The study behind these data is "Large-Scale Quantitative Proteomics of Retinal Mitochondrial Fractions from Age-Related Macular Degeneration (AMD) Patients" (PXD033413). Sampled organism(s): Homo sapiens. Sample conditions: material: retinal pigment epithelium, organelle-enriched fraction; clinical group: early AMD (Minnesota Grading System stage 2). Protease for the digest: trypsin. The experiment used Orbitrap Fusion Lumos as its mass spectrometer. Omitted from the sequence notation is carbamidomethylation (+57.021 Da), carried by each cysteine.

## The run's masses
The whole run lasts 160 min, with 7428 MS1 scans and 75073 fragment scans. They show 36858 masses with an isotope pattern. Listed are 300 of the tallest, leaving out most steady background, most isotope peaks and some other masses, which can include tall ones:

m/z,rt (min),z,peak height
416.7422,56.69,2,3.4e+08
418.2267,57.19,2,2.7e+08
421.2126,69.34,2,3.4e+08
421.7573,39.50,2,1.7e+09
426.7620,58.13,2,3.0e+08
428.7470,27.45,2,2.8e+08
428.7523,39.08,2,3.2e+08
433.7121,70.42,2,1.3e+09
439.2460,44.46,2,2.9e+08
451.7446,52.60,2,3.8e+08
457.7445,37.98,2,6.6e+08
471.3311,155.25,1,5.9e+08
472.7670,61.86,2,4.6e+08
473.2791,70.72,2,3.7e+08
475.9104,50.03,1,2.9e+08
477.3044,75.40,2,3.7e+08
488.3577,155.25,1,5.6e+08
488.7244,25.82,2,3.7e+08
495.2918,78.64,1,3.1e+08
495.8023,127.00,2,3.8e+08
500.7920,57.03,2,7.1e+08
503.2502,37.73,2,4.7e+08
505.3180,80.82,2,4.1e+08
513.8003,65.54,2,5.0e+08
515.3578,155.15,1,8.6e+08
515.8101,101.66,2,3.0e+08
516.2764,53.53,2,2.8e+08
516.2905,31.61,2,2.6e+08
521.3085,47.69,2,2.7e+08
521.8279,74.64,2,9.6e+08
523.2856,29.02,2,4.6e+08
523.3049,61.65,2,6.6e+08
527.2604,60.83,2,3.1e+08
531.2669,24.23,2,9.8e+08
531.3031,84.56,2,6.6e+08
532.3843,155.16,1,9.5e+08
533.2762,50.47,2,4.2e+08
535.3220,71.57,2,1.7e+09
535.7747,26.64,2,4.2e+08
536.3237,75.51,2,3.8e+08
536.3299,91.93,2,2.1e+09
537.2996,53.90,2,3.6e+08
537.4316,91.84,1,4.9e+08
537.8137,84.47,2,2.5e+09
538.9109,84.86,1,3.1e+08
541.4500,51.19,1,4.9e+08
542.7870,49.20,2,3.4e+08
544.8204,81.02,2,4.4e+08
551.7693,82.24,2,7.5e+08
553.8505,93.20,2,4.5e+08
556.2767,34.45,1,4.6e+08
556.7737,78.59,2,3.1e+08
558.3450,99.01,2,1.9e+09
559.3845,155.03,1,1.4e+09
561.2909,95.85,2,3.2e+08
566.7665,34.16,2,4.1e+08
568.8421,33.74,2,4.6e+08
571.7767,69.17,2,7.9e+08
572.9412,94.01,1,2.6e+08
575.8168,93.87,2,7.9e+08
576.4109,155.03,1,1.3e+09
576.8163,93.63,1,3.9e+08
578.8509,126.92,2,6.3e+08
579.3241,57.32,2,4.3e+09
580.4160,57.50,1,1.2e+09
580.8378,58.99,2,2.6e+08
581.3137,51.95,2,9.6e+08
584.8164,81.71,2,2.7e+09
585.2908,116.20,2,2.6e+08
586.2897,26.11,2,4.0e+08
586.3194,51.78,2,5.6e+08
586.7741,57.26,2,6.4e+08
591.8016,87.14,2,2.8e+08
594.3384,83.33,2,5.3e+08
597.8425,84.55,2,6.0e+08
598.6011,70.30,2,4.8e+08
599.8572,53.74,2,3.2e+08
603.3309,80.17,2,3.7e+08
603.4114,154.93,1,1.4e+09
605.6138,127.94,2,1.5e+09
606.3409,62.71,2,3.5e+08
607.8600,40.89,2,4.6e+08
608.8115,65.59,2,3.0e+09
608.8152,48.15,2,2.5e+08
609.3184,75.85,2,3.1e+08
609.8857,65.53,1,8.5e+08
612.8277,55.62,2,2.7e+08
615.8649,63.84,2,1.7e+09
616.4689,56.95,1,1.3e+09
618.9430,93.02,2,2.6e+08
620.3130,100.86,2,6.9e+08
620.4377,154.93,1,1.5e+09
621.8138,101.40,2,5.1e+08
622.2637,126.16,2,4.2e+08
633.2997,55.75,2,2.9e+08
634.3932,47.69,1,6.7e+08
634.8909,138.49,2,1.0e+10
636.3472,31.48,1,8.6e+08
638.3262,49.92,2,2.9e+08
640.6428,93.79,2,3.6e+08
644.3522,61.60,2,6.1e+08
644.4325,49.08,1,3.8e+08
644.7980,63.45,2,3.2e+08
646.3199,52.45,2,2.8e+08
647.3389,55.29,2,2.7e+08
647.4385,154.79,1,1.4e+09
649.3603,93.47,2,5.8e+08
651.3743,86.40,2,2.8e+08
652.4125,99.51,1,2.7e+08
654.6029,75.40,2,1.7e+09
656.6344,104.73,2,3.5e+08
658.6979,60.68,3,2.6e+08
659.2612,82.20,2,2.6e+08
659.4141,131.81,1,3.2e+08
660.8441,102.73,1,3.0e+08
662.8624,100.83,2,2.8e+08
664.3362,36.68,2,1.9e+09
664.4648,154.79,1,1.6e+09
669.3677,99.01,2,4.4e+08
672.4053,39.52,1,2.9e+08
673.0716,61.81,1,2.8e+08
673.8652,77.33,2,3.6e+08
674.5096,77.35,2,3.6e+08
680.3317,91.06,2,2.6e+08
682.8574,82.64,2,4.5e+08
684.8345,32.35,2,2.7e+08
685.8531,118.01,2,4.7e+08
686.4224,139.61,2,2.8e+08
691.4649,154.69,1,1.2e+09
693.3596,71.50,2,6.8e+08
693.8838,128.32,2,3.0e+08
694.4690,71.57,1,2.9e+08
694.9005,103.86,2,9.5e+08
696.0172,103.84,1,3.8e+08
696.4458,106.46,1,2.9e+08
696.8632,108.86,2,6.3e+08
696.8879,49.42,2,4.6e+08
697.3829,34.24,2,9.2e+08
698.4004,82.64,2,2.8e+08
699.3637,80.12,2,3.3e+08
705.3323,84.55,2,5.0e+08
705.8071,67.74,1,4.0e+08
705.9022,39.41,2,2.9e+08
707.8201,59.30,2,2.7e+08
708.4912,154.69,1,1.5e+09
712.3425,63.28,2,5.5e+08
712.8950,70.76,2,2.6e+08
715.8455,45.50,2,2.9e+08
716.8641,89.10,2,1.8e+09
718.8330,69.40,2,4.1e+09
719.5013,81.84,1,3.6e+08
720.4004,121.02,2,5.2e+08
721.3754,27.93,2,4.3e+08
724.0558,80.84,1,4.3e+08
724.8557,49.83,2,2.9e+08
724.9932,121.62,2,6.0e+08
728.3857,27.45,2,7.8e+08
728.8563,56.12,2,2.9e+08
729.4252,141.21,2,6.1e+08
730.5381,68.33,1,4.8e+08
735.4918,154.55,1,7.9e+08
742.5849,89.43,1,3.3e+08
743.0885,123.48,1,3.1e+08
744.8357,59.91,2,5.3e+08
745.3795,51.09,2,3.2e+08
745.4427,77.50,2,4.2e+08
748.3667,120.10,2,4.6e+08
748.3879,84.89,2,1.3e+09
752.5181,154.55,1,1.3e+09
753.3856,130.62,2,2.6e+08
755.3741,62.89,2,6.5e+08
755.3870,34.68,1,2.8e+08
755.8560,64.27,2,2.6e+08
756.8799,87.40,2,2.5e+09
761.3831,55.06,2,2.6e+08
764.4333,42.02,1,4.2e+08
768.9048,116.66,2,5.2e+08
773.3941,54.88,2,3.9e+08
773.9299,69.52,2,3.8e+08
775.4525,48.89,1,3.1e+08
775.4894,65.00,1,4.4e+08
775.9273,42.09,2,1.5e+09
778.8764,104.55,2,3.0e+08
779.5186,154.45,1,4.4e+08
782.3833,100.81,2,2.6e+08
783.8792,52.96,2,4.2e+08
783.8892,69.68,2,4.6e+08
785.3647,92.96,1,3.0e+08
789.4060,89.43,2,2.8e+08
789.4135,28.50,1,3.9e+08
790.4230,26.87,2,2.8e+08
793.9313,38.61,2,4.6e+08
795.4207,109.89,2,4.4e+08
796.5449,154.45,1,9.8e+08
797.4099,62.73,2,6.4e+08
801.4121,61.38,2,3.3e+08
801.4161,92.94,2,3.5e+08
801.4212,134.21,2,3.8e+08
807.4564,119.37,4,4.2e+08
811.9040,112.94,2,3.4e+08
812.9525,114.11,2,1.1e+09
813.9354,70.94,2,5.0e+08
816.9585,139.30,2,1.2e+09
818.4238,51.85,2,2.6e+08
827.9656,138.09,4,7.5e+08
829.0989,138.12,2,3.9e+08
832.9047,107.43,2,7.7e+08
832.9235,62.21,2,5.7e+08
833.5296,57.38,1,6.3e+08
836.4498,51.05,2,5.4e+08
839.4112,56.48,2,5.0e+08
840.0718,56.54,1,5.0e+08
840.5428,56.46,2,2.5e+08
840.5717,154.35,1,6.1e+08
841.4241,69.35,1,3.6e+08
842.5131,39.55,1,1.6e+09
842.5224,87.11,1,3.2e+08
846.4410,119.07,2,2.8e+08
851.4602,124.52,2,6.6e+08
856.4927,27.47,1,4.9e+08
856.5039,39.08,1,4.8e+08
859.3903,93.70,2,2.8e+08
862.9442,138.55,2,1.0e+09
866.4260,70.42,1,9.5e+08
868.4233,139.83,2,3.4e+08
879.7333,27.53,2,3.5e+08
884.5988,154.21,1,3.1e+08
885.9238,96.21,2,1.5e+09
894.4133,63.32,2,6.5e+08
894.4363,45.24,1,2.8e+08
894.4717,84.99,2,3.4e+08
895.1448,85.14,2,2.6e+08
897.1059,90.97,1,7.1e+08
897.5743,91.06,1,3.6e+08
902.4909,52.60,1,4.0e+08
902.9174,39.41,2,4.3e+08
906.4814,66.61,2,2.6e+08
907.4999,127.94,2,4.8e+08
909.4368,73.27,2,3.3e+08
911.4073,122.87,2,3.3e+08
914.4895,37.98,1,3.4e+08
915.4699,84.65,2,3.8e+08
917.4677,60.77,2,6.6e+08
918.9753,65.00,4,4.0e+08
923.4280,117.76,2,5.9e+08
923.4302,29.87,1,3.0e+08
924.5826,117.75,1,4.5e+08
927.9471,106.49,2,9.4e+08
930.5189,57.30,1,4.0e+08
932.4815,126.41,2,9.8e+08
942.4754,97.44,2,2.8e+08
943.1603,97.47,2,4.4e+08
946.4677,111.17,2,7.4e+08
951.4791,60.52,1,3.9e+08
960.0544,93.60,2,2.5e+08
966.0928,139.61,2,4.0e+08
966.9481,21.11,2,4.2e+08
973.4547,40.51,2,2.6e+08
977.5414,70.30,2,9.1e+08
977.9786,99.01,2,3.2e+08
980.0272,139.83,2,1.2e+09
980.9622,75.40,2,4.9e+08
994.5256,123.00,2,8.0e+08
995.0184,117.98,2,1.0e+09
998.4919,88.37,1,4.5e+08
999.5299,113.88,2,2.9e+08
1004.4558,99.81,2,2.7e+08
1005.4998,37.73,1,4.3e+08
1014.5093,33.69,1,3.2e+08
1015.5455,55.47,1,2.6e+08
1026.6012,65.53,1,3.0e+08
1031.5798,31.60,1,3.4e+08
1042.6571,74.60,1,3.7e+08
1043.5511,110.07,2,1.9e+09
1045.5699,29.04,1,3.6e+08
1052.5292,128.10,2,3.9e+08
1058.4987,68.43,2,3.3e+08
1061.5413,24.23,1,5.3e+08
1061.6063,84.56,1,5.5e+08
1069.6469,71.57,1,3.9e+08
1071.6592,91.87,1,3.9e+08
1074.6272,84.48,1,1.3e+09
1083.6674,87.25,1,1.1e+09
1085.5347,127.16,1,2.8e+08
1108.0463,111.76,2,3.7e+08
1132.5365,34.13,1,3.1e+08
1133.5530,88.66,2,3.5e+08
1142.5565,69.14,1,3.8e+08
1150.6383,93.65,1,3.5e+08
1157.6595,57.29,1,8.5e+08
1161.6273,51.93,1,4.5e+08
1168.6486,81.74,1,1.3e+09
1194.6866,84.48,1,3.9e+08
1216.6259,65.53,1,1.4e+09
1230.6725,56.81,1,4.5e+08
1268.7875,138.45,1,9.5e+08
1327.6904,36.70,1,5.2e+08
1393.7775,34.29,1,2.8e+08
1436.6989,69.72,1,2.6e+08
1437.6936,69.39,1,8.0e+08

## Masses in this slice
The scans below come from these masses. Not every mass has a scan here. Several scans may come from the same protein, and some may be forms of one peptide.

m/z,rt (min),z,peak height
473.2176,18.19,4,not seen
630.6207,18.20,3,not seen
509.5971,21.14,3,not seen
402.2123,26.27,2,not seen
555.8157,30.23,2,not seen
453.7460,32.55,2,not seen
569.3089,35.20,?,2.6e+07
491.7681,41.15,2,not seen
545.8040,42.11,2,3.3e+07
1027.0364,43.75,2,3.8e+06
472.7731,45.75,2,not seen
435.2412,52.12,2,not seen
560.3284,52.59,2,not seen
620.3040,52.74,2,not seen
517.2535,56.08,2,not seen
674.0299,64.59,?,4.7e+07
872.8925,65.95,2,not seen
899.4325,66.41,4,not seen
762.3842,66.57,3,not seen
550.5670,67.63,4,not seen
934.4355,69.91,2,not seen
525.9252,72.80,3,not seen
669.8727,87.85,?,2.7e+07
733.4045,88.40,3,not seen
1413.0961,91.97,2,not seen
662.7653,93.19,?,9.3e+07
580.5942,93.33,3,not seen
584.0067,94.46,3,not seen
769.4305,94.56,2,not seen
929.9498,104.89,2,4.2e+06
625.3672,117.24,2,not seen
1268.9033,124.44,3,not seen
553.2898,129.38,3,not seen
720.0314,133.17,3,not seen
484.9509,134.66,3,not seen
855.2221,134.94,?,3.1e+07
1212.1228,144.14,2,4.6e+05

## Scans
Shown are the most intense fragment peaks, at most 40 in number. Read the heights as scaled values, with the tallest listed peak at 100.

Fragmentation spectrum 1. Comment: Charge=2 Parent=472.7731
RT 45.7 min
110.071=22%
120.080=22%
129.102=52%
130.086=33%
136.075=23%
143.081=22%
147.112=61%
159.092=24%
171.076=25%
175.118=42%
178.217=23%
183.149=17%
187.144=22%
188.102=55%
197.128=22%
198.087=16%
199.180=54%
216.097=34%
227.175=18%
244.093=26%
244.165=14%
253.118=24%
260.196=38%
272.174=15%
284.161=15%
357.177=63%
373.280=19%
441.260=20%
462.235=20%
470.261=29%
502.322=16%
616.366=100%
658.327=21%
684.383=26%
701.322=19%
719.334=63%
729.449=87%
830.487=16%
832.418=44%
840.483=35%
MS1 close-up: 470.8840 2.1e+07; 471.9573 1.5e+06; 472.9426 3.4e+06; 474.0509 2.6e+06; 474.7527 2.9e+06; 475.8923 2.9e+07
What each peak is: 147.112: y1, 260.196: y2, 373.280: y3, 502.322: y4, 616.366: y5, 729.449: y6, 216.097: b2, 129.102: y1-H2O, 130.086: y1-NH3, 198.087: b2-H2O, 188.102: a2, 357.177: internal-INE, 470.261: internal-INEI
Rank 1: NTINEIIK
P(correct): 99%
Protein: Lysophosphatidylcholine acyltransferase 2 (LPCAT2, Q7L5N7)

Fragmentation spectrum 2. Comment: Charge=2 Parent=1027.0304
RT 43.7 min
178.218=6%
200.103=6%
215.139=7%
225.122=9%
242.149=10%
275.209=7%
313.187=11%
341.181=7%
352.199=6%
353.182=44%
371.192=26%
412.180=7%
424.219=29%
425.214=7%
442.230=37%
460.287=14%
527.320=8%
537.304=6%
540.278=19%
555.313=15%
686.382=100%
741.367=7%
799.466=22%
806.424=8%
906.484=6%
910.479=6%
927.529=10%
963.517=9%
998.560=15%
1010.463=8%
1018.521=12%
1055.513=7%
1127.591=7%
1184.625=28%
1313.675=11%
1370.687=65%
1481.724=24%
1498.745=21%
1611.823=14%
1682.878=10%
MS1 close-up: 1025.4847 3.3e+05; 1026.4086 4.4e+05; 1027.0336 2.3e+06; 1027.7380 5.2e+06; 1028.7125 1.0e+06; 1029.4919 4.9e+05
What each peak is: 275.209: y2, 460.287: y4, 686.382: y6, 799.466: y7, 927.529: y8, 998.560: y9, 1127.591: y10, 1184.625: y11, 1313.675: y12, 1370.687: y13, 1498.745: y14, 1611.823: y15, 806.424: y15^2, 1682.878: y16, 371.192: b3, 442.230: b4, 555.313: b5, 1055.513: b10, 1481.724: y14-NH3, 741.367: y14-NH3^2, 225.122: b2-H2O, 353.182: b3-H2O, 424.219: b4-H2O, 537.304: b5-H2O, 215.139: a2, 527.320: a5, 1018.521: precursor-NH3^2, 200.103: internal-QA, 242.149: internal-LQ, 313.187: internal-LQA, 412.180: internal-PEGQ, 540.278: internal-PEGQK
Rank 1: ELQALQGEGEAQLPEGQKK
P(correct): 99%
Protein: Unconventional myosin-VIIa (MYO7A, Q13402)

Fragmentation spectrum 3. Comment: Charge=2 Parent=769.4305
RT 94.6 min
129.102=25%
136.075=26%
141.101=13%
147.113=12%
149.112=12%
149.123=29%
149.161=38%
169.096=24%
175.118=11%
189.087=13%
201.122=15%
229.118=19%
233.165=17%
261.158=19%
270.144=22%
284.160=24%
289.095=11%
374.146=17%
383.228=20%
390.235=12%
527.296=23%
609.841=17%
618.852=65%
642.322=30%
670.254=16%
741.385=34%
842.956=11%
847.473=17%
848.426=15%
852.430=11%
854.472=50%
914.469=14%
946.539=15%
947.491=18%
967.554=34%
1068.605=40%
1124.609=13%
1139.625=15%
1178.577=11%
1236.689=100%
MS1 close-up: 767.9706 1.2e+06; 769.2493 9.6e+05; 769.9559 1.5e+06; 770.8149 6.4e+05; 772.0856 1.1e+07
What each peak is: 147.113: y1, 390.235: y4, 527.296: y5, 642.322: y6, 741.385: y7, 854.472: y8, 967.554: y9, 1068.605: y10, 1139.625: y11, 1236.689: y12, 618.852: y12^2, 189.087: b2, 129.102: y1-H2O, 609.841: y12-H2O^2, 284.160: b3-H2O, 141.101: internal-PA-CO, 169.096: internal-PA, 270.144: internal-PAT, 383.228: internal-TIPA
Rank 1: STIPATLLVDHVGSK
P(correct): 99%
Protein: Solute carrier family 2, facilitated glucose transporter member 12 (SLC2A12, Q8TD20)

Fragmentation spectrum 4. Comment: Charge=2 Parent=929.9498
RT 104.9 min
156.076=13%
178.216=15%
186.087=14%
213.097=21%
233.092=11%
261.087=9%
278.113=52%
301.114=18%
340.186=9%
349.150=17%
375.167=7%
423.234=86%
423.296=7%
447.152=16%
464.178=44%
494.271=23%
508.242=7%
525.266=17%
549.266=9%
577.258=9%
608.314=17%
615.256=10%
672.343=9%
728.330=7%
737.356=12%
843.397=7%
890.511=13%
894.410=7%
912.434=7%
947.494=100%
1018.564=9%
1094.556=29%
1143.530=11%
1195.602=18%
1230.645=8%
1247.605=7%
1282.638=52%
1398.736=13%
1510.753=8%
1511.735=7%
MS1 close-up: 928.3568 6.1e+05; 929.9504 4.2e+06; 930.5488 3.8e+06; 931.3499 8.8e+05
What each peak is: 156.076: y1, 213.097: y2, 423.234: y4, 494.271: y5, 608.314: y6, 737.356: y7, 947.494: y9, 1094.556: y10, 1195.602: y11, 1282.638: y12, 1510.753: y14, 278.113: b2, 349.150: b3, 464.178: b4, 577.258: b5, 261.087: b2-NH3, 447.152: b4-NH3, 549.266: a5, 186.087: internal-NA, 301.114: internal-NAD, 340.186: internal-PLE, 525.266: internal-PLENA
Rank 1: YNADISTFPLENAPIGH
P(correct): 99%
Protein: 5,6-dihydroxyindole-2-carboxylic acid oxidase (TYRP1, P17643)

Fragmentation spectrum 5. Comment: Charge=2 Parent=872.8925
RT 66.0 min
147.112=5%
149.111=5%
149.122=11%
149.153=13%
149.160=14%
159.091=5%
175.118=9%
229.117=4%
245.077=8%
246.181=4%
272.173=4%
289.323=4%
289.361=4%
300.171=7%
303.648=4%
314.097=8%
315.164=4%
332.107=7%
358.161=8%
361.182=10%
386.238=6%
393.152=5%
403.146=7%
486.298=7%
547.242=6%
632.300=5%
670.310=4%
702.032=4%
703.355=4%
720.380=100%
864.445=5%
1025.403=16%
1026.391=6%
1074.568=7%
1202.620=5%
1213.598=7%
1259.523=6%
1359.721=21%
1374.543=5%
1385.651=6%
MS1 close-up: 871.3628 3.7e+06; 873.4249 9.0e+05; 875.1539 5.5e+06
What each peak is: 175.118: y1, 720.380: y6, 1213.598: y10, 332.107: b3, 403.146: b4, 1025.403: b9, 703.355: y6-NH3, 314.097: b3-H2O
Rank 1: DSEAESKYDPPFGFR
P(correct): 90%
Protein: Lactosylceramide alpha-2,3-sialyltransferase (ST3GAL5, Q9UNP4)

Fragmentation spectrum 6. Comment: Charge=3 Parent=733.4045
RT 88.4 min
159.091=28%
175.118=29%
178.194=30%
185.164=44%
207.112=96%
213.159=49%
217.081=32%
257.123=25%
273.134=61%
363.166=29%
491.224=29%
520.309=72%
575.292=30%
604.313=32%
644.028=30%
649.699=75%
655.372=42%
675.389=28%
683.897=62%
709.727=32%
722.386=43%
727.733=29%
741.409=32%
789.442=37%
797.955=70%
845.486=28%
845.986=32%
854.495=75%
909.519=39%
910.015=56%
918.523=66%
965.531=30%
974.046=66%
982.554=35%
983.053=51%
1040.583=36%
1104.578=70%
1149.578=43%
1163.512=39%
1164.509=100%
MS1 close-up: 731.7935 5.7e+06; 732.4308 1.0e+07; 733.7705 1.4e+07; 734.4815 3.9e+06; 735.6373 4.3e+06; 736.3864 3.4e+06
What each peak is: 175.118: y1, 520.309: y8^2, 683.897: y11^2, 741.409: y12^2, 797.955: y13^2, 854.495: y14^2, 918.523: y15^2, 982.554: y16^2, 655.372: y16^3, 709.727: y17^3, 363.166: b3, 491.224: b4, 604.313: b5, 675.389: y11-NH3^2, 789.442: y13-NH3^2, 845.486: y14-H2O^2, 845.986: y14-NH3^2, 909.519: y15-H2O^2, 910.015: y15-NH3^2, 974.046: y16-NH3^2, 207.112: a2, 727.733: precursor-NH3^3, 185.164: internal-VL-CO, 213.159: internal-VL, 257.123: internal-QQ, 983.053: y16^2+i
Rank 1: AYQQILDVLDENRRPVLR
P(correct): 90%
Protein: Mitochondrial fission factor (MFF, Q9GZY8)

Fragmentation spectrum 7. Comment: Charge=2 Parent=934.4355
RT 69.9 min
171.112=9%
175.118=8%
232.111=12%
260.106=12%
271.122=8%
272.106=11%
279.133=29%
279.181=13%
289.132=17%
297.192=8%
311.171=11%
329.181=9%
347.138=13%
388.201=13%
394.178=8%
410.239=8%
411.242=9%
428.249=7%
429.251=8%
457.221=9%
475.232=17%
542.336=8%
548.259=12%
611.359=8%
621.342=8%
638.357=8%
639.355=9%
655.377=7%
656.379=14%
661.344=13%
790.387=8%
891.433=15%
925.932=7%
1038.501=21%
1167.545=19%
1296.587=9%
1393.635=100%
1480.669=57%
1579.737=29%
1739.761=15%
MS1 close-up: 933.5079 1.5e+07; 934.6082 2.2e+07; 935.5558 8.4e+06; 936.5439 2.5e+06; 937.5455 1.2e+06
What each peak is: 175.118: y1, 548.259: y4, 661.344: y5, 790.387: y6, 891.433: y7, 1038.501: y8, 1167.545: y9, 1296.587: y10, 1393.635: y11, 1480.669: y12, 1579.737: y13, 1739.761: y14, 289.132: b2, 388.201: b3, 475.232: b4, 271.122: b2-H2O, 272.106: b2-NH3, 457.221: b4-H2O, 232.111: internal-CV-CO, 260.106: internal-CV, 347.138: internal-CVS
Rank 1: KCVSPEEFTEIMNQR
P(correct): 99%
Protein: Hydroxymethylglutaryl-CoA synthase, mitochondrial (HMGCS2, P54868)

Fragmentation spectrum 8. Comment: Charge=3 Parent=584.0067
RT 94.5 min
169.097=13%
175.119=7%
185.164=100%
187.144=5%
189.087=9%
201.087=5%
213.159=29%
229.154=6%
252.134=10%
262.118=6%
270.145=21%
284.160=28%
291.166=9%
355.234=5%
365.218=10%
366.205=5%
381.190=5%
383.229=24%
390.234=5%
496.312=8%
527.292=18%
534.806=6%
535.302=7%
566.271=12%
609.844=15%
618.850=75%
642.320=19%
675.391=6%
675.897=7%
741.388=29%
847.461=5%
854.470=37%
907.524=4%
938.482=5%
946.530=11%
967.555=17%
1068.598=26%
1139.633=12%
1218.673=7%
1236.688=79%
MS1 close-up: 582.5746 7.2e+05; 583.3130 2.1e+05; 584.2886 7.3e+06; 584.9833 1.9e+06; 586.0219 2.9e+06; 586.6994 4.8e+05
Compared with scan 3, the neutral mass is about 212.15 Da heavier. Recurring here: scan 3's y6, y7, y8, y9, y10, y11, y12 and y12^2.
What each peak is: 291.166: y3, 390.234: y4, 527.292: y5, 642.320: y6, 741.388: y7, 854.470: y8, 967.555: y9, 1068.598: y10, 534.806: y10^2, 1139.633: y11, 1236.688: y12, 618.850: y12^2, 675.391: y13^2, 213.159: b2, 1218.673: y12-H2O, 609.844: y12-H2O^2, 383.229: b4-H2O, 496.312: b5-H2O, 185.164: a2, 169.097: internal-PA, 189.087: internal-ST, 252.134: internal-PAT-H2O, 270.145: internal-PAT, 381.190: internal-HVGS, 675.897: y13^2+i
Rank 1: VISTIPATLLVDHVGSK
P(correct): 99%
Protein: Solute carrier family 2, facilitated glucose transporter member 12 (SLC2A12, Q8TD20)

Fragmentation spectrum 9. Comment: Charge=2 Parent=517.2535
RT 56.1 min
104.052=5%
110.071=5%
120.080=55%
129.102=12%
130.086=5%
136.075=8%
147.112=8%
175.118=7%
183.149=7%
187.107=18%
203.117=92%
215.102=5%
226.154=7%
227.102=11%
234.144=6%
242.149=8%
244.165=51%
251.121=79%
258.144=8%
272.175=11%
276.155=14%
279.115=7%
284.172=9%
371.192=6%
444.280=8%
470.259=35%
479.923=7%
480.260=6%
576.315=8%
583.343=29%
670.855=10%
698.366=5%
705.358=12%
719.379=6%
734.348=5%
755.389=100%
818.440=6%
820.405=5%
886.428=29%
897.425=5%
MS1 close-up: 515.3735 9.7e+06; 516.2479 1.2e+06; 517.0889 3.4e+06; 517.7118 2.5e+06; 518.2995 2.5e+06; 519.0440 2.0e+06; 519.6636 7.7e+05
What each peak is: 147.112: y1, 244.165: y2, 470.259: y4, 583.343: y5, 698.366: y6, 755.389: y7, 886.428: y8, 279.115: b2, 129.102: y1-H2O, 130.086: y1-NH3, 226.154: y2-H2O, 251.121: a2, 227.102: internal-PE, 104.052: Imm-M, 120.080: Imm-F
Rank 1: FMGDLPEPK
P(correct): 99%
Protein: Unconventional myosin-VIIa (MYO7A, Q13402)

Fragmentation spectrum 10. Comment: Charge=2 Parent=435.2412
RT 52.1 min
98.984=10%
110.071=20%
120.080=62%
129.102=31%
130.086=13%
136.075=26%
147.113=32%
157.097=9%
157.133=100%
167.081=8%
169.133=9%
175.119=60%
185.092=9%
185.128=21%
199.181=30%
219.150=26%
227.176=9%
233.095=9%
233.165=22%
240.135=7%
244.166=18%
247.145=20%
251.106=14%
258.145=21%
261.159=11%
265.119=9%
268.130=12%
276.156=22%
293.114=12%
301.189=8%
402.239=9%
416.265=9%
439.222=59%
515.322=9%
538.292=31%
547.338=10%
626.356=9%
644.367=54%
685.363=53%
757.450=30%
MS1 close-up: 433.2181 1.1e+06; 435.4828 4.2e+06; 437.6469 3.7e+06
What each peak is: 147.113: y1, 276.156: y2, 439.222: y3, 538.292: y4, 685.363: y5, 185.128: b2, 129.102: y1-H2O, 130.086: y1-NH3, 258.145: y2-H2O, 157.133: a2, 219.150: internal-FV-CO, 233.165: internal-LF-CO, 247.145: internal-FV, 261.159: internal-LF, 265.119: internal-YE-CO, 293.114: internal-YE, 120.080: Imm-F, 136.075: Imm-Y
Rank 1: ALFVYEK
P(correct): 99%
Protein: E3 ubiquitin-protein ligase RNF167 (RNF167, Q9H6Y7)

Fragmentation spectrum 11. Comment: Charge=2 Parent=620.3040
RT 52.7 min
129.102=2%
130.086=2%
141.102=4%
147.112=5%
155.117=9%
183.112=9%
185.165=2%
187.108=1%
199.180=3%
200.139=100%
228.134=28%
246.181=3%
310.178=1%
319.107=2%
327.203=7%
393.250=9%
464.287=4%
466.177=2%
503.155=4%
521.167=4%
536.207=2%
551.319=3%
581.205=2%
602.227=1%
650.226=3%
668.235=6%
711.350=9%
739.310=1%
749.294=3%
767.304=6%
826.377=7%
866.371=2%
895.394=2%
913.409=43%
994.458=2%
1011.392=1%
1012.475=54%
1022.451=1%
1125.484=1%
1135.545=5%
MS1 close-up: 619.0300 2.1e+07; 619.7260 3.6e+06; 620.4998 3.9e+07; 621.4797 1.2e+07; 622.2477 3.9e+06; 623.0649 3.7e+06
What each peak is: 147.112: y1, 246.181: y2, 393.250: y3, 464.287: y4, 551.319: y5, 711.350: y6, 826.377: y7, 913.409: y8, 1012.475: y9, 228.134: b2, 327.203: b3, 129.102: y1-H2O, 130.086: y1-NH3, 895.394: y8-H2O, 994.458: y9-H2O, 310.178: b3-NH3, 200.139: a2, 187.108: internal-VS, 319.107: internal-CSA, 466.177: internal-CSAF
Rank 1: NIVSDCSAFVK
P(correct): 99%
Protein: Long-chain-fatty-acid--CoA ligase 1 (ACSL1, P33121)

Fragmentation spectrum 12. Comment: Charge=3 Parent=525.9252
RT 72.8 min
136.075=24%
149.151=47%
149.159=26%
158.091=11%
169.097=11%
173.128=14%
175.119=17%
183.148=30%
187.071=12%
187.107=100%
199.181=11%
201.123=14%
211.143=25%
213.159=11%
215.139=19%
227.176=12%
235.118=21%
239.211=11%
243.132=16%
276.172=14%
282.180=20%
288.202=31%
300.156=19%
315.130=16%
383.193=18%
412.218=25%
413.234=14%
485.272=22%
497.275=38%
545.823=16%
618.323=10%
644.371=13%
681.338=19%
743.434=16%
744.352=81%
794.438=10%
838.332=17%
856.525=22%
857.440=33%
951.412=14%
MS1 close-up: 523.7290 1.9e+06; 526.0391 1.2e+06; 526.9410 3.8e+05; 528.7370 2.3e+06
What each peak is: 175.119: y1, 288.202: y2, 744.352: y6, 857.440: y7, 681.338: y11^2, 158.091: y1-NH3, 187.107: a2
Rank 1: DVDNFKLPEDDLR
P(correct): 90%
Protein: Matrix metalloproteinase-15 (MMP15, P51511)

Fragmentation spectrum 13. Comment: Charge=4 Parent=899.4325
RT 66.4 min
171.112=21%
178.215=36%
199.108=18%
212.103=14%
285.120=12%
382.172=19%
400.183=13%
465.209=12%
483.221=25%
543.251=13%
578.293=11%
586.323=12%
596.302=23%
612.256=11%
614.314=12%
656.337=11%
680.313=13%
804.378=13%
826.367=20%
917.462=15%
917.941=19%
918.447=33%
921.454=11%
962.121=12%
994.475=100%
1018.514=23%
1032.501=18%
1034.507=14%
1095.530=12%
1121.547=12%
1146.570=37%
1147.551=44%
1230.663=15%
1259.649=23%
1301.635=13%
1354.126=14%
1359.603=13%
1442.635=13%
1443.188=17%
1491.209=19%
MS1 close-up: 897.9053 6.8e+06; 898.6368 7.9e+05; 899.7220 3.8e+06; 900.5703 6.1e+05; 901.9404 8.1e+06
What each peak is: 804.378: y6, 917.462: y7, 1018.514: y8, 1146.570: y9, 1259.649: y10, 917.941: y15^2, 962.121: y25^3, 1491.209: y26^2, 994.475: y26^3, 199.108: b2, 400.183: b4, 614.314: b6, 382.172: b4-H2O, 483.221: b5-H2O, 596.302: b6-H2O, 586.323: b12-H2O^2, 171.112: a2, 212.103: internal-PN, 918.447: y15^2+i
Rank 1: TPNSTLPPAGRPSEEPEPDYEAIQTLNREEEK
P(correct): 90%
Protein: Phosphoprotein associated with glycosphingolipid-enriched microdomains 1 (PAG1, Q9NWQ8)

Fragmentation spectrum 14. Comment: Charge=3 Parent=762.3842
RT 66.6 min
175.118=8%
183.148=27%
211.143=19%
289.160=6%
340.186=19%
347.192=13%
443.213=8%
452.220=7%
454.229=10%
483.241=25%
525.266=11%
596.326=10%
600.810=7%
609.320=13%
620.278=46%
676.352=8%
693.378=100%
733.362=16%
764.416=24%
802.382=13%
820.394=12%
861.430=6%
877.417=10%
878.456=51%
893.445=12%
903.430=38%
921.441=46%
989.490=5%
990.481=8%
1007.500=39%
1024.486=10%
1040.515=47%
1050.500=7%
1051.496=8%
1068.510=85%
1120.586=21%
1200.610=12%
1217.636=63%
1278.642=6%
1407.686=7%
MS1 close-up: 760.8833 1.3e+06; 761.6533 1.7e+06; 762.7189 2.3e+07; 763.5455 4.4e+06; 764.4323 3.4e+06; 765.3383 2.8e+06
What each peak is: 175.118: y1, 289.160: y2, 483.241: y4, 596.326: y5, 693.378: y6, 347.192: y6^2, 764.416: y7, 878.456: y8, 1007.500: y9, 1120.586: y10, 1217.636: y11, 609.320: y11^2, 620.278: b5, 733.362: b6, 820.394: b7, 921.441: b8, 1068.510: b9, 1278.642: b11, 1407.686: b12, 676.352: y6-NH3, 861.430: y8-NH3, 989.490: y9-H2O, 990.481: y9-NH3, 1200.610: y11-NH3, 600.810: y11-NH3^2, 802.382: b7-H2O, 903.430: b8-H2O, 452.220: b8-H2O^2, 1050.500: b9-H2O, 893.445: b16-NH3^2, 1040.515: a9, 183.148: internal-PL-CO, 211.143: internal-PL, 340.186: internal-PLE, 454.229: internal-PLEN, 525.266: internal-PLENA, 1051.496: b9-H2O+i
Rank 1: RYNADISTFPLENAPIGHNR
P(correct): 99%
Protein: 5,6-dihydroxyindole-2-carboxylic acid oxidase (TYRP1, P17643)

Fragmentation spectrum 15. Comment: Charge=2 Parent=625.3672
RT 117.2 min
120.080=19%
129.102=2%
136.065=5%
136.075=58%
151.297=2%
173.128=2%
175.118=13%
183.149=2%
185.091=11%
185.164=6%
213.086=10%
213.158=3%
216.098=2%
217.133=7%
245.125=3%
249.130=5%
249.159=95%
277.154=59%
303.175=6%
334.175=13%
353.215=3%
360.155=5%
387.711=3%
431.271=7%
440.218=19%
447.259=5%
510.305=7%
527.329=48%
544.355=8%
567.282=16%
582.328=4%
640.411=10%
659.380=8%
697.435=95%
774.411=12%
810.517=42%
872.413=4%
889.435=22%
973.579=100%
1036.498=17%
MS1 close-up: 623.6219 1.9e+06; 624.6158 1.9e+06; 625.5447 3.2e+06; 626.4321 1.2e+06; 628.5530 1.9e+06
What each peak is: 175.118: y1, 527.329: y5, 640.411: y6, 697.435: y7, 810.517: y8, 973.579: y9, 277.154: b2, 440.218: b3, 510.305: y5-NH3, 249.159: a2, 334.175: internal-YLG, 353.215: internal-LPAA, 447.259: internal-IYLG, 136.075: Imm-Y
Rank 1: YIYLGLPAALR
P(correct): 99%
Protein: Solute carrier organic anion transporter family member 1A2 (SLCO1A2, P46721)

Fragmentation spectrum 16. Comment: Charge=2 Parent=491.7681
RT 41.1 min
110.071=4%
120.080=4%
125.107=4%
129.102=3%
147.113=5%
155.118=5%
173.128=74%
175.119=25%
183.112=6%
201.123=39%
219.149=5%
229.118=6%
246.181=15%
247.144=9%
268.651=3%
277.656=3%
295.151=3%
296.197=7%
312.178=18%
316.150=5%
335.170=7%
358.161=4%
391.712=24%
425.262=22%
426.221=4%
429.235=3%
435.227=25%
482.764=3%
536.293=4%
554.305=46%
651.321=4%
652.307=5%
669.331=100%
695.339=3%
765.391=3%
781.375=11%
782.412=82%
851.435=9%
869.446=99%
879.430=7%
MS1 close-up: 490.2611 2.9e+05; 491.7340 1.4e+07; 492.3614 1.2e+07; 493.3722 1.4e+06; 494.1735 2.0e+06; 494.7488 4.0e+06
What each peak is: 175.119: y1, 312.178: y2, 425.262: y3, 554.305: y4, 277.656: y4^2, 669.331: y5, 335.170: y5^2, 782.412: y6, 391.712: y6^2, 869.446: y7, 435.227: y7^2, 201.123: b2, 429.235: b4, 295.151: y2-NH3, 536.293: y4-H2O, 268.651: y4-H2O^2, 651.321: y5-H2O, 652.307: y5-NH3, 765.391: y6-NH3, 851.435: y7-H2O, 426.221: y7-H2O^2, 183.112: b2-H2O, 296.197: b3-H2O, 173.128: a2, 482.764: precursor-H2O^2, 229.118: internal-LD, 316.150: internal-SLD, 358.161: internal-LDE, 110.071: Imm-H
Rank 1: LSLDELHR
P(correct): 99%
Protein: Sodium/potassium-transporting ATPase subunit alpha-1 (ATP1A1, P05023)

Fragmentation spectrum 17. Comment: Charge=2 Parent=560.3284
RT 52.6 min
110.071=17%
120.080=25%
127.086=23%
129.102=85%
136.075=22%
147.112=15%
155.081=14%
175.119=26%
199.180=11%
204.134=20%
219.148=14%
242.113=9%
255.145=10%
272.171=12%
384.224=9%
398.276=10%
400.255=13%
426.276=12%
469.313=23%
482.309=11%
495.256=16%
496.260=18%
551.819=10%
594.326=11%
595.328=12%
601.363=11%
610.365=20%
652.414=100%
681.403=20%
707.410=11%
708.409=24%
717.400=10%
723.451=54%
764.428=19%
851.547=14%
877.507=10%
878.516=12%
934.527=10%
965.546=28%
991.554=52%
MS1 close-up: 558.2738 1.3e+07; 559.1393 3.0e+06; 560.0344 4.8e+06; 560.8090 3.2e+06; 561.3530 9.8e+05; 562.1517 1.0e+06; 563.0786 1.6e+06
What each peak is: 175.119: y1, 601.363: y5, 764.428: y6, 877.507: y7, 934.527: y8, 991.554: y9, 551.819: precursor-NH3^2, 136.075: Imm-Y
Rank 1: KGGLYAELIR
P(correct): 99%
Protein: Mitochondrial potassium channel ATP-binding subunit (ABCB8, Q9NUT2)
Probably co-isolated: GPSGLLVYQGK/2 at m/z 559.81, with 147.112: y1, 155.081: b2, 204.134: y2, 242.113: b3, 495.256: y4, 594.326: y5, 707.410: y6

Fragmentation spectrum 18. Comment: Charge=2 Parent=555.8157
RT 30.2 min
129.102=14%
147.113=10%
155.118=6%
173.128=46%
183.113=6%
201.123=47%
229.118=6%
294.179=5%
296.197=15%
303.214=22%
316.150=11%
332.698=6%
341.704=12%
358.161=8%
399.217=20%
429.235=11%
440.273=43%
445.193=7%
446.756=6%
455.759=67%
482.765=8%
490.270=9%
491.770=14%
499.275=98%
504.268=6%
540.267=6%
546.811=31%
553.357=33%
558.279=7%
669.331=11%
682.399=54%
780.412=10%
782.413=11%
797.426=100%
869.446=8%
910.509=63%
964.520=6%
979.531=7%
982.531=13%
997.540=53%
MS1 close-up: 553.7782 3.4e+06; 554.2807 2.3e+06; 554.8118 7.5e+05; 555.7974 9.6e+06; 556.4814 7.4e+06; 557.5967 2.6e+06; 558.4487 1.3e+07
Compared with scan 16, this peptide measures about 128.10 Da heavier. Shared peaks include that scan's b2 and b4. Shifted by that mass, divided by the ion's charge: that scan's y1 to 303.214 (y2 here), y2 to 440.273 (y3 here), y3 to 553.357 (y4 here), y4 to 682.399 (y5 here), y4^2 to 341.704 (y5^2 here).
What each peak is: 147.113: y1, 303.214: y2, 440.273: y3, 553.357: y4, 682.399: y5, 341.704: y5^2, 797.426: y6, 399.217: y6^2, 910.509: y7, 455.759: y7^2, 997.540: y8, 499.275: y8^2, 201.123: b2, 429.235: b4, 558.279: b5, 964.520: b8, 482.765: b8^2, 129.102: y1-H2O, 332.698: y5-H2O^2, 446.756: y7-H2O^2, 979.531: y8-H2O, 490.270: y8-H2O^2, 183.113: b2-H2O, 296.197: b3-H2O, 540.267: b5-H2O, 173.128: a2, 546.811: precursor-H2O^2, 229.118: internal-LD, 316.150: internal-SLD, 358.161: internal-LDE, 445.193: internal-SLDE
Rank 1: LSLDELHRK
P(correct): 99%
Protein: Sodium/potassium-transporting ATPase subunit alpha-1 (ATP1A1, P05023)

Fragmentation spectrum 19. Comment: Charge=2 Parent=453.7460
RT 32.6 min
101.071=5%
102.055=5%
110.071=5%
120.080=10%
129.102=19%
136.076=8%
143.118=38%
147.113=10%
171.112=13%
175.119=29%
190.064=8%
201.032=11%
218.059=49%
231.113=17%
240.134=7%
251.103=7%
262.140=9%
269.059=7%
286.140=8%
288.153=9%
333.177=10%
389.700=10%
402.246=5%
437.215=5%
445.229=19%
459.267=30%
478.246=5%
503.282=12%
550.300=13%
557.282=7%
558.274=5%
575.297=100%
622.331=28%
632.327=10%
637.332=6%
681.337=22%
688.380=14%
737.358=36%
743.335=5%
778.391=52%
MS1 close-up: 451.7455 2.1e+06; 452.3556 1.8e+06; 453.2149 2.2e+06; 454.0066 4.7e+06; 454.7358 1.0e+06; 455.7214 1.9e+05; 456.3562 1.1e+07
What each peak is: 175.119: y1, 437.215: y3, 550.300: y4, 681.337: y5, 778.391: y6, 389.700: y6^2, 445.229: precursor-NH3^2, 120.080: Imm-F
Rank 1: KPMLFDR
P(correct): 99%
Protein: Unconventional myosin-VIIa (MYO7A, Q13402)

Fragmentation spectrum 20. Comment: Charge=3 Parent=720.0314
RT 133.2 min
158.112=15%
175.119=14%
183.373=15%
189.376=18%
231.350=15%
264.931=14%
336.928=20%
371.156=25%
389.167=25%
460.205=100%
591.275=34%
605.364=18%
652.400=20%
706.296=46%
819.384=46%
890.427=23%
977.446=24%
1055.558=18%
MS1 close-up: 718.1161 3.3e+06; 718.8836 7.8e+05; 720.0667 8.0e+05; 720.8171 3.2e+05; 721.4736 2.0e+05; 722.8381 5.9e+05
What each peak is: 175.119: y1, 591.275: y5, 706.296: y6, 819.384: y7, 890.427: y8, 977.446: y9, 652.400: b6, 389.167: internal-EATS
Rank 1: QPTVLILDEATSALDAESER
P(correct): 90%
Protein: Mitochondrial potassium channel ATP-binding subunit (ABCB8, Q9NUT2)

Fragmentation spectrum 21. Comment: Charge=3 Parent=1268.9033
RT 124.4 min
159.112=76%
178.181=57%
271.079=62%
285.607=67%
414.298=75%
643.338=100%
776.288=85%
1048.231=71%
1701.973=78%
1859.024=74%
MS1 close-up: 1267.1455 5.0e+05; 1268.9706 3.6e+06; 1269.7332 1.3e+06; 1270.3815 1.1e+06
What each peak is: 643.338: y6, 776.288: b7
Rank 1: SMDEANQPLLTDQYQCYAEEYEKLQNPNQSVV
P(correct): 60%
Close rivals: something unlisted 40%
Protein: 5,6-dihydroxyindole-2-carboxylic acid oxidase (TYRP1, P17643), if the peptide is right

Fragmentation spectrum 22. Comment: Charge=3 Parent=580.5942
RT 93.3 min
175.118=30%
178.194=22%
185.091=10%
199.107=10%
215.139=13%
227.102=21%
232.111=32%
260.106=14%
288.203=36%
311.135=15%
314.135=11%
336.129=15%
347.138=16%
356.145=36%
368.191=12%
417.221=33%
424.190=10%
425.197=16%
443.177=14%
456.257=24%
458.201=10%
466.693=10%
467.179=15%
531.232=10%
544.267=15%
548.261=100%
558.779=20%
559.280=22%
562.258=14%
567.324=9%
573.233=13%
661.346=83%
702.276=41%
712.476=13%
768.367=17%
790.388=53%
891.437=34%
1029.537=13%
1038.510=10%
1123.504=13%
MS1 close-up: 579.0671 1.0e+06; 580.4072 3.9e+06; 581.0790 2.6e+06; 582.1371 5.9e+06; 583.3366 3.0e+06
Compared with scan 7, the neutral mass is about 128.10 Da lighter. The peaks in common include scan 7's y1, y4, y5, y6, y7 and y8. Shifted by that mass: that scan's b3 to 260.106 (b2 here), b4 to 347.138 (b3 here).
What each peak is: 175.118: y1, 417.221: y3, 548.261: y4, 661.346: y5, 790.388: y6, 891.437: y7, 1038.510: y8, 260.106: b2, 347.138: b3, 573.233: b5, 702.276: b6, 531.232: y4-NH3, 232.111: a2, 185.091: internal-SP, 199.107: internal-PE-CO, 227.102: internal-PE, 314.135: internal-SPE, 356.145: internal-PEE, 443.177: internal-SPEE
Rank 1: CVSPEEFTEIMNQR
P(correct): 99%
Protein: Hydroxymethylglutaryl-CoA synthase, mitochondrial (HMGCS2, P54868)

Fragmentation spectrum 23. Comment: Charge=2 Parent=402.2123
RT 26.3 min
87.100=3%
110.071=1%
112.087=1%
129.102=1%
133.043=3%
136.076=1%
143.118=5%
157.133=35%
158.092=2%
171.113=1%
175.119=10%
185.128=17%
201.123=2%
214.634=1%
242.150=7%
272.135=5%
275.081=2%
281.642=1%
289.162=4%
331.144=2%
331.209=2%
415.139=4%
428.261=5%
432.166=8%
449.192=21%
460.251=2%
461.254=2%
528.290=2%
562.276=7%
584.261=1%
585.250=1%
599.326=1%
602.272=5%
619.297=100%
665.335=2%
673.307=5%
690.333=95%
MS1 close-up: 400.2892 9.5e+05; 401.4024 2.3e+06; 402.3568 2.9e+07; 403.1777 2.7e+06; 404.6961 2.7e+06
What each peak is: 175.119: y1, 289.162: y2, 449.192: y3, 562.276: y4, 281.642: y4^2, 619.297: y5, 690.333: y6, 185.128: b2, 242.150: b3, 158.092: y1-NH3, 272.135: y2-NH3, 432.166: y3-NH3, 602.272: y5-NH3, 673.307: y6-NH3, 157.133: a2, 143.118: internal-GL-CO, 171.113: internal-GL, 275.081: internal-CN, 331.144: internal-GLC, 112.087: Imm-R-NH3, 133.043: Imm-C(cam)
Rank 1: IAGLCNR
P(correct): 99%
Protein: Sodium/potassium-transporting ATPase subunit alpha-1 (ATP1A1, P05023) (or a close relative)

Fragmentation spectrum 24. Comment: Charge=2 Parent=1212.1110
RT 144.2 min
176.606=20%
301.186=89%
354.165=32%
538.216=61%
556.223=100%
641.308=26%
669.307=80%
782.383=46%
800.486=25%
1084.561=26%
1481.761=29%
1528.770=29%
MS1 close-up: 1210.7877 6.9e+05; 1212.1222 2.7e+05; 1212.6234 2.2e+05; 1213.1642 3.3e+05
What each peak is: 301.186: y3, 1084.561: y10, 354.165: b3, 556.223: b5, 669.307: b6, 641.308: y6-NH3, 538.216: b5-H2O
Rank 1: [Gln->pyro-Glu]-QLESDLLIEESVLNQAIEDPGK
P(correct): 90%
Protein: Protein Aster-C (GRAMD1C, Q8IYS0)

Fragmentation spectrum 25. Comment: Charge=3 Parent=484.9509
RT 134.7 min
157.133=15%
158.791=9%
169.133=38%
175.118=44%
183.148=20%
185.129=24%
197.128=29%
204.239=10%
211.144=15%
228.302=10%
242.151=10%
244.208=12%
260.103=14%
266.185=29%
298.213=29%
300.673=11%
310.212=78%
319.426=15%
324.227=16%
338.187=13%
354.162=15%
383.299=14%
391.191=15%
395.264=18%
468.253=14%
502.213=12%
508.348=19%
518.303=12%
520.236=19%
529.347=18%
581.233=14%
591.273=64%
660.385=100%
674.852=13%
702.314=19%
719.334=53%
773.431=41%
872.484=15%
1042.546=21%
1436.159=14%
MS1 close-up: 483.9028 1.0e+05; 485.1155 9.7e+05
What each peak is: 175.118: y1, 391.191: y3, 520.236: y4, 591.273: y5, 719.334: y6, 1042.546: y9, 185.129: b2, 298.213: b3, 508.348: b5, 157.133: a2, 324.227: internal-LLP, 395.264: internal-ALLP
Rank 1: IALLPLLQAETDR
P(correct): 99%
Protein: NADH dehydrogenase [ubiquinone] 1 alpha subcomplex subunit 13 (NDUFA13, Q9P0J0)

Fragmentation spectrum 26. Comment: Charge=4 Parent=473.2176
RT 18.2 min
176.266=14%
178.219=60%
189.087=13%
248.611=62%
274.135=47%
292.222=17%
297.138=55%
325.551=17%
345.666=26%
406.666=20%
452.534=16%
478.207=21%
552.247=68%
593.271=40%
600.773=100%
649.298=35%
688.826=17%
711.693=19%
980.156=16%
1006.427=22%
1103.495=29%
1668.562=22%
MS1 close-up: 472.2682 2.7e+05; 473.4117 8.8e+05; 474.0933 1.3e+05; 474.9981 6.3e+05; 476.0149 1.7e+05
What each peak is: 345.666: b5^2
Rank 1: ERFAWALAMAGEDFEF
P(correct): 60%
Close rivals: something unlisted 40%
Protein: DNA topoisomerase I, mitochondrial (TOP1MT, Q969P6), if the peptide is right

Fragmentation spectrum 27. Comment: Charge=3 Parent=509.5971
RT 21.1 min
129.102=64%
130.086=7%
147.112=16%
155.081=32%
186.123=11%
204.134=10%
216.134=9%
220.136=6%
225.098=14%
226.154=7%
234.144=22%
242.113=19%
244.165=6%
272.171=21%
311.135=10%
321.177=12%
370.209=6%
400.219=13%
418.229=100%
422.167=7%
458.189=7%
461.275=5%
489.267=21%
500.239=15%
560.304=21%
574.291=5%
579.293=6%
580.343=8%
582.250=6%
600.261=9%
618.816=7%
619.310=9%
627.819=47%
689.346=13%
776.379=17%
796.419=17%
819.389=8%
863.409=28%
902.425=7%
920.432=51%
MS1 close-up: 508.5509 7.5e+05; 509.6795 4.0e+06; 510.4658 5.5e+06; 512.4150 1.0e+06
What each peak is: 147.112: y1, 204.134: y2, 461.275: y4, 819.389: y7, 579.293: y10^2, 627.819: y11^2, 370.209: b4, 580.343: b6, 129.102: y1-H2O, 130.086: y1-NH3, 186.123: y2-H2O, 618.816: y11-H2O^2, 619.310: y11-NH3^2
Rank 1: SGKPPLQN[Deamidated]NEKEGK
P(correct): 50%
Close rivals: SGKPPLQNN[Deamidated]EKEGK 45%
Protein: ATP-binding cassette sub-family D member 3 (ABCD3, P28288)

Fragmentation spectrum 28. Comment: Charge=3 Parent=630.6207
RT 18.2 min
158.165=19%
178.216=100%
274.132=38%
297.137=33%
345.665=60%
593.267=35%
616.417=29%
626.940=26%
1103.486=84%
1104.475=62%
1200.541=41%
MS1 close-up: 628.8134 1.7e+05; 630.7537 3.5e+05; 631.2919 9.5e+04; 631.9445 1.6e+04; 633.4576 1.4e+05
What each peak is: 1200.541: y11, 345.665: b5^2
Rank 1: ERFAWALAMAGEDFEF
P(correct): 60%
Close rivals: something unlisted 40%
Protein: DNA topoisomerase I, mitochondrial (TOP1MT, Q969P6), if the peptide is right

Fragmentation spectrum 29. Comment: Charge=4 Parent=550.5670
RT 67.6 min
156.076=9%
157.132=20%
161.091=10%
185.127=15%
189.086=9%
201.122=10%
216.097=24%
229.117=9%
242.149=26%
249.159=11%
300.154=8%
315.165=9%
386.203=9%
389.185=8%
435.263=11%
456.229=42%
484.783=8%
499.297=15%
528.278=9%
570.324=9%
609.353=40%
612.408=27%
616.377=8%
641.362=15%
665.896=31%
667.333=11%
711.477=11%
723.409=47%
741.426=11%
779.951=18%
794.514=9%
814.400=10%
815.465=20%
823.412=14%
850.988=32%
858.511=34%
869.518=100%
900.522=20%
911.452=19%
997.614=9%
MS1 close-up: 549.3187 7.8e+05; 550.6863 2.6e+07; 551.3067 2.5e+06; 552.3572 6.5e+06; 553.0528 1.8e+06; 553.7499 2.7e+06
What each peak is: 616.377: y5, 869.518: y8, 435.263: y8^2, 997.614: y9, 609.353: y11^2, 665.896: y12^2, 723.409: y13^2, 779.951: y14^2, 815.465: y15^2, 850.988: y16^2, 900.522: y17^2, 185.127: b2, 570.324: b6, 641.362: b7, 157.132: a2, 201.122: internal-LD-CO, 216.097: internal-SQ, 229.117: internal-LD, 242.149: internal-VAA, 300.154: internal-ALD, 315.165: internal-SQV, 386.203: internal-ASQV
Rank 1: IASQVAALDLGYKPGVEAIRK
P(correct): 99%
Protein: NADH-ubiquinone oxidoreductase 75 kDa subunit, mitochondrial (NDUFS1, P28331)

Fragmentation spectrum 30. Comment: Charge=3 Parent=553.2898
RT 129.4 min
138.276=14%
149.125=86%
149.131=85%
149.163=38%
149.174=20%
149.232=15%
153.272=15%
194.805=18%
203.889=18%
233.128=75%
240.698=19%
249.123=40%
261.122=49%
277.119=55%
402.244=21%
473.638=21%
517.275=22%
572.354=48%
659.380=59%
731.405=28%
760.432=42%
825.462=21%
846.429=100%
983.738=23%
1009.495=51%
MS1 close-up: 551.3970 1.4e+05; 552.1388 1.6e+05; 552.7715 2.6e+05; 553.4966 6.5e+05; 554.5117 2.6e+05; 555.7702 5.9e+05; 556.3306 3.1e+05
What each peak is: 402.244: y3, 572.354: y5, 659.380: y6, 760.432: y7, 277.119: b2, 249.123: a2
Rank 1: FEIPYFTTSGIQVR
P(correct): 90%
Protein: AP-1 complex subunit mu-1 (AP1M1, Q9BXS5)

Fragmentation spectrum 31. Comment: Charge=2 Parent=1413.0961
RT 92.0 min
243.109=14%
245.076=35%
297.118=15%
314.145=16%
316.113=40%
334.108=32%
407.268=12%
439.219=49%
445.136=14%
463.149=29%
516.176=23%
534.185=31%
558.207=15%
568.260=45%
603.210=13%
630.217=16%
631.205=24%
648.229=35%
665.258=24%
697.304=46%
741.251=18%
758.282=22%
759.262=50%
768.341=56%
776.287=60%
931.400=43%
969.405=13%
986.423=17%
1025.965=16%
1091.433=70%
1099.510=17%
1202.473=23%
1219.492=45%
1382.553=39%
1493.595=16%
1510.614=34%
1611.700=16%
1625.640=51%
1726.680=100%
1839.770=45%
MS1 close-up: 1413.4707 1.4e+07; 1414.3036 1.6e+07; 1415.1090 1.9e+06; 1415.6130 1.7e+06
What each peak is: 439.219: y3, 568.260: y4, 697.304: y5, 768.341: y6, 931.400: y7, 1091.433: y8, 1219.492: y9, 1382.553: y10, 1510.614: y11, 1625.640: y12, 1726.680: y13, 1839.770: y14, 334.108: b3, 463.149: b4, 534.185: b5, 648.229: b6, 776.287: b7, 986.423: b9, 1099.510: b10, 1202.473: y9-NH3, 1493.595: y11-NH3, 445.136: b4-H2O, 516.176: b5-H2O, 630.217: b6-H2O, 631.205: b6-NH3, 758.282: b7-H2O, 759.262: b7-NH3, 969.405: b9-NH3, 243.109: internal-NQ, 245.076: internal-DE, 314.145: internal-ANQ, 316.113: internal-DEA
Rank 1: SMDEANQPLLTDQYQCYAEEYEK
P(correct): 99%
Protein: 5,6-dihydroxyindole-2-carboxylic acid oxidase (TYRP1, P17643)

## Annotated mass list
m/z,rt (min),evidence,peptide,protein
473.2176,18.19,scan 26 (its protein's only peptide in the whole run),ERFAWALAMAGEDFEF (uncertain),"TOP1MT, if the peptide is right (rests on one peptide)"
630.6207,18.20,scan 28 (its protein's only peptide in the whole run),ERFAWALAMAGEDFEF (uncertain),"TOP1MT, if the peptide is right (rests on one peptide)"
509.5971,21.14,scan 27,SGKPPLQN[Deamidated]NEKEGK (site uncertain),ABCD3
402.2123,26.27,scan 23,IAGLCNR,ATP1A1 (or a close relative)
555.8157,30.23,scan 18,LSLDELHRK,ATP1A1
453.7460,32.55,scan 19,KPMLFDR,MYO7A
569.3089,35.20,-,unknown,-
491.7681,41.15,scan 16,LSLDELHR,ATP1A1
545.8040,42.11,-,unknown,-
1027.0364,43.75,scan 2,ELQALQGEGEAQLPEGQKK,MYO7A
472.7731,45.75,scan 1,NTINEIIK,LPCAT2
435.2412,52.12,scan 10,ALFVYEK,RNF167
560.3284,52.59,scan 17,KGGLYAELIR,ABCB8
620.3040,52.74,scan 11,NIVSDCSAFVK,ACSL1
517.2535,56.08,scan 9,FMGDLPEPK,MYO7A
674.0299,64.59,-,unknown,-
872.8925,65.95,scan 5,DSEAESKYDPPFGFR,ST3GAL5
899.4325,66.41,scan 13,TPNSTLPPAGRPSEEPEPDYEAIQTLNREEEK,PAG1
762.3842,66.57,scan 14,RYNADISTFPLENAPIGHNR,TYRP1
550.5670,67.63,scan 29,IASQVAALDLGYKPGVEAIRK,NDUFS1
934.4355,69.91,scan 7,KCVSPEEFTEIMNQR,HMGCS2
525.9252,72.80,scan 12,DVDNFKLPEDDLR,MMP15
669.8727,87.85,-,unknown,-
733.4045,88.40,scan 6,AYQQILDVLDENRRPVLR,MFF
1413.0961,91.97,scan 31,SMDEANQPLLTDQYQCYAEEYEK,TYRP1
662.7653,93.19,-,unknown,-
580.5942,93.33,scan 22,CVSPEEFTEIMNQR,HMGCS2
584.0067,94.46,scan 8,VISTIPATLLVDHVGSK,SLC2A12
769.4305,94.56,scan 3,STIPATLLVDHVGSK,SLC2A12
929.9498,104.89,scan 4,YNADISTFPLENAPIGH,TYRP1
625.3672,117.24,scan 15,YIYLGLPAALR,SLCO1A2
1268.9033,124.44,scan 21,SMDEANQPLLTDQYQCYAEEYEKLQNPNQSVV (uncertain),"TYRP1, if the peptide is right"
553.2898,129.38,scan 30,FEIPYFTTSGIQVR,AP1M1
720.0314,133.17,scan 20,QPTVLILDEATSALDAESER,ABCB8
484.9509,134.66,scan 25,IALLPLLQAETDR,NDUFA13
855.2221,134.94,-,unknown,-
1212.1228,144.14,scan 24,[Gln->pyro-Glu]-QLESDLLIEESVLNQAIEDPGK,GRAMD1C

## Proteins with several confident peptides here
- Scans 2, 9 and 19: 3 peptides of Unconventional myosin-VIIa (MYO7A, Q13402). These scans cover residues 643-649, 1048-1056 and 1086-1104 of its 2215 residues.
- Scans 3 and 8: 2 peptides of Solute carrier family 2, facilitated glucose transporter member 12 (SLC2A12, Q8TD20). These scans cover residues 328-344 of its 617 residues.
- Scans 4, 14 and 31: 3 peptides of 5,6-dihydroxyindole-2-carboxylic acid oxidase (TYRP1, P17643). These scans cover residues 417-436 and 506-528 of its 537 residues. Scan 21 may belong here too.
- Scans 7 and 22: 2 peptides of Hydroxymethylglutaryl-CoA synthase, mitochondrial (HMGCS2, P54868). These scans cover residues 453-467 of its 508 residues.
- Scans 16, 18 and 23: 3 peptides of Sodium/potassium-transporting ATPase subunit alpha-1 (ATP1A1, P05023). These scans cover residues 46-54 and 424-430 of its 1023 residues. 1 of the peptides could also come from a close relative.
- Scans 17 and 20: 2 peptides of Mitochondrial potassium channel ATP-binding subunit (ABCB8, Q9NUT2). These scans cover residues 629-648 and 699-708 of its 735 residues.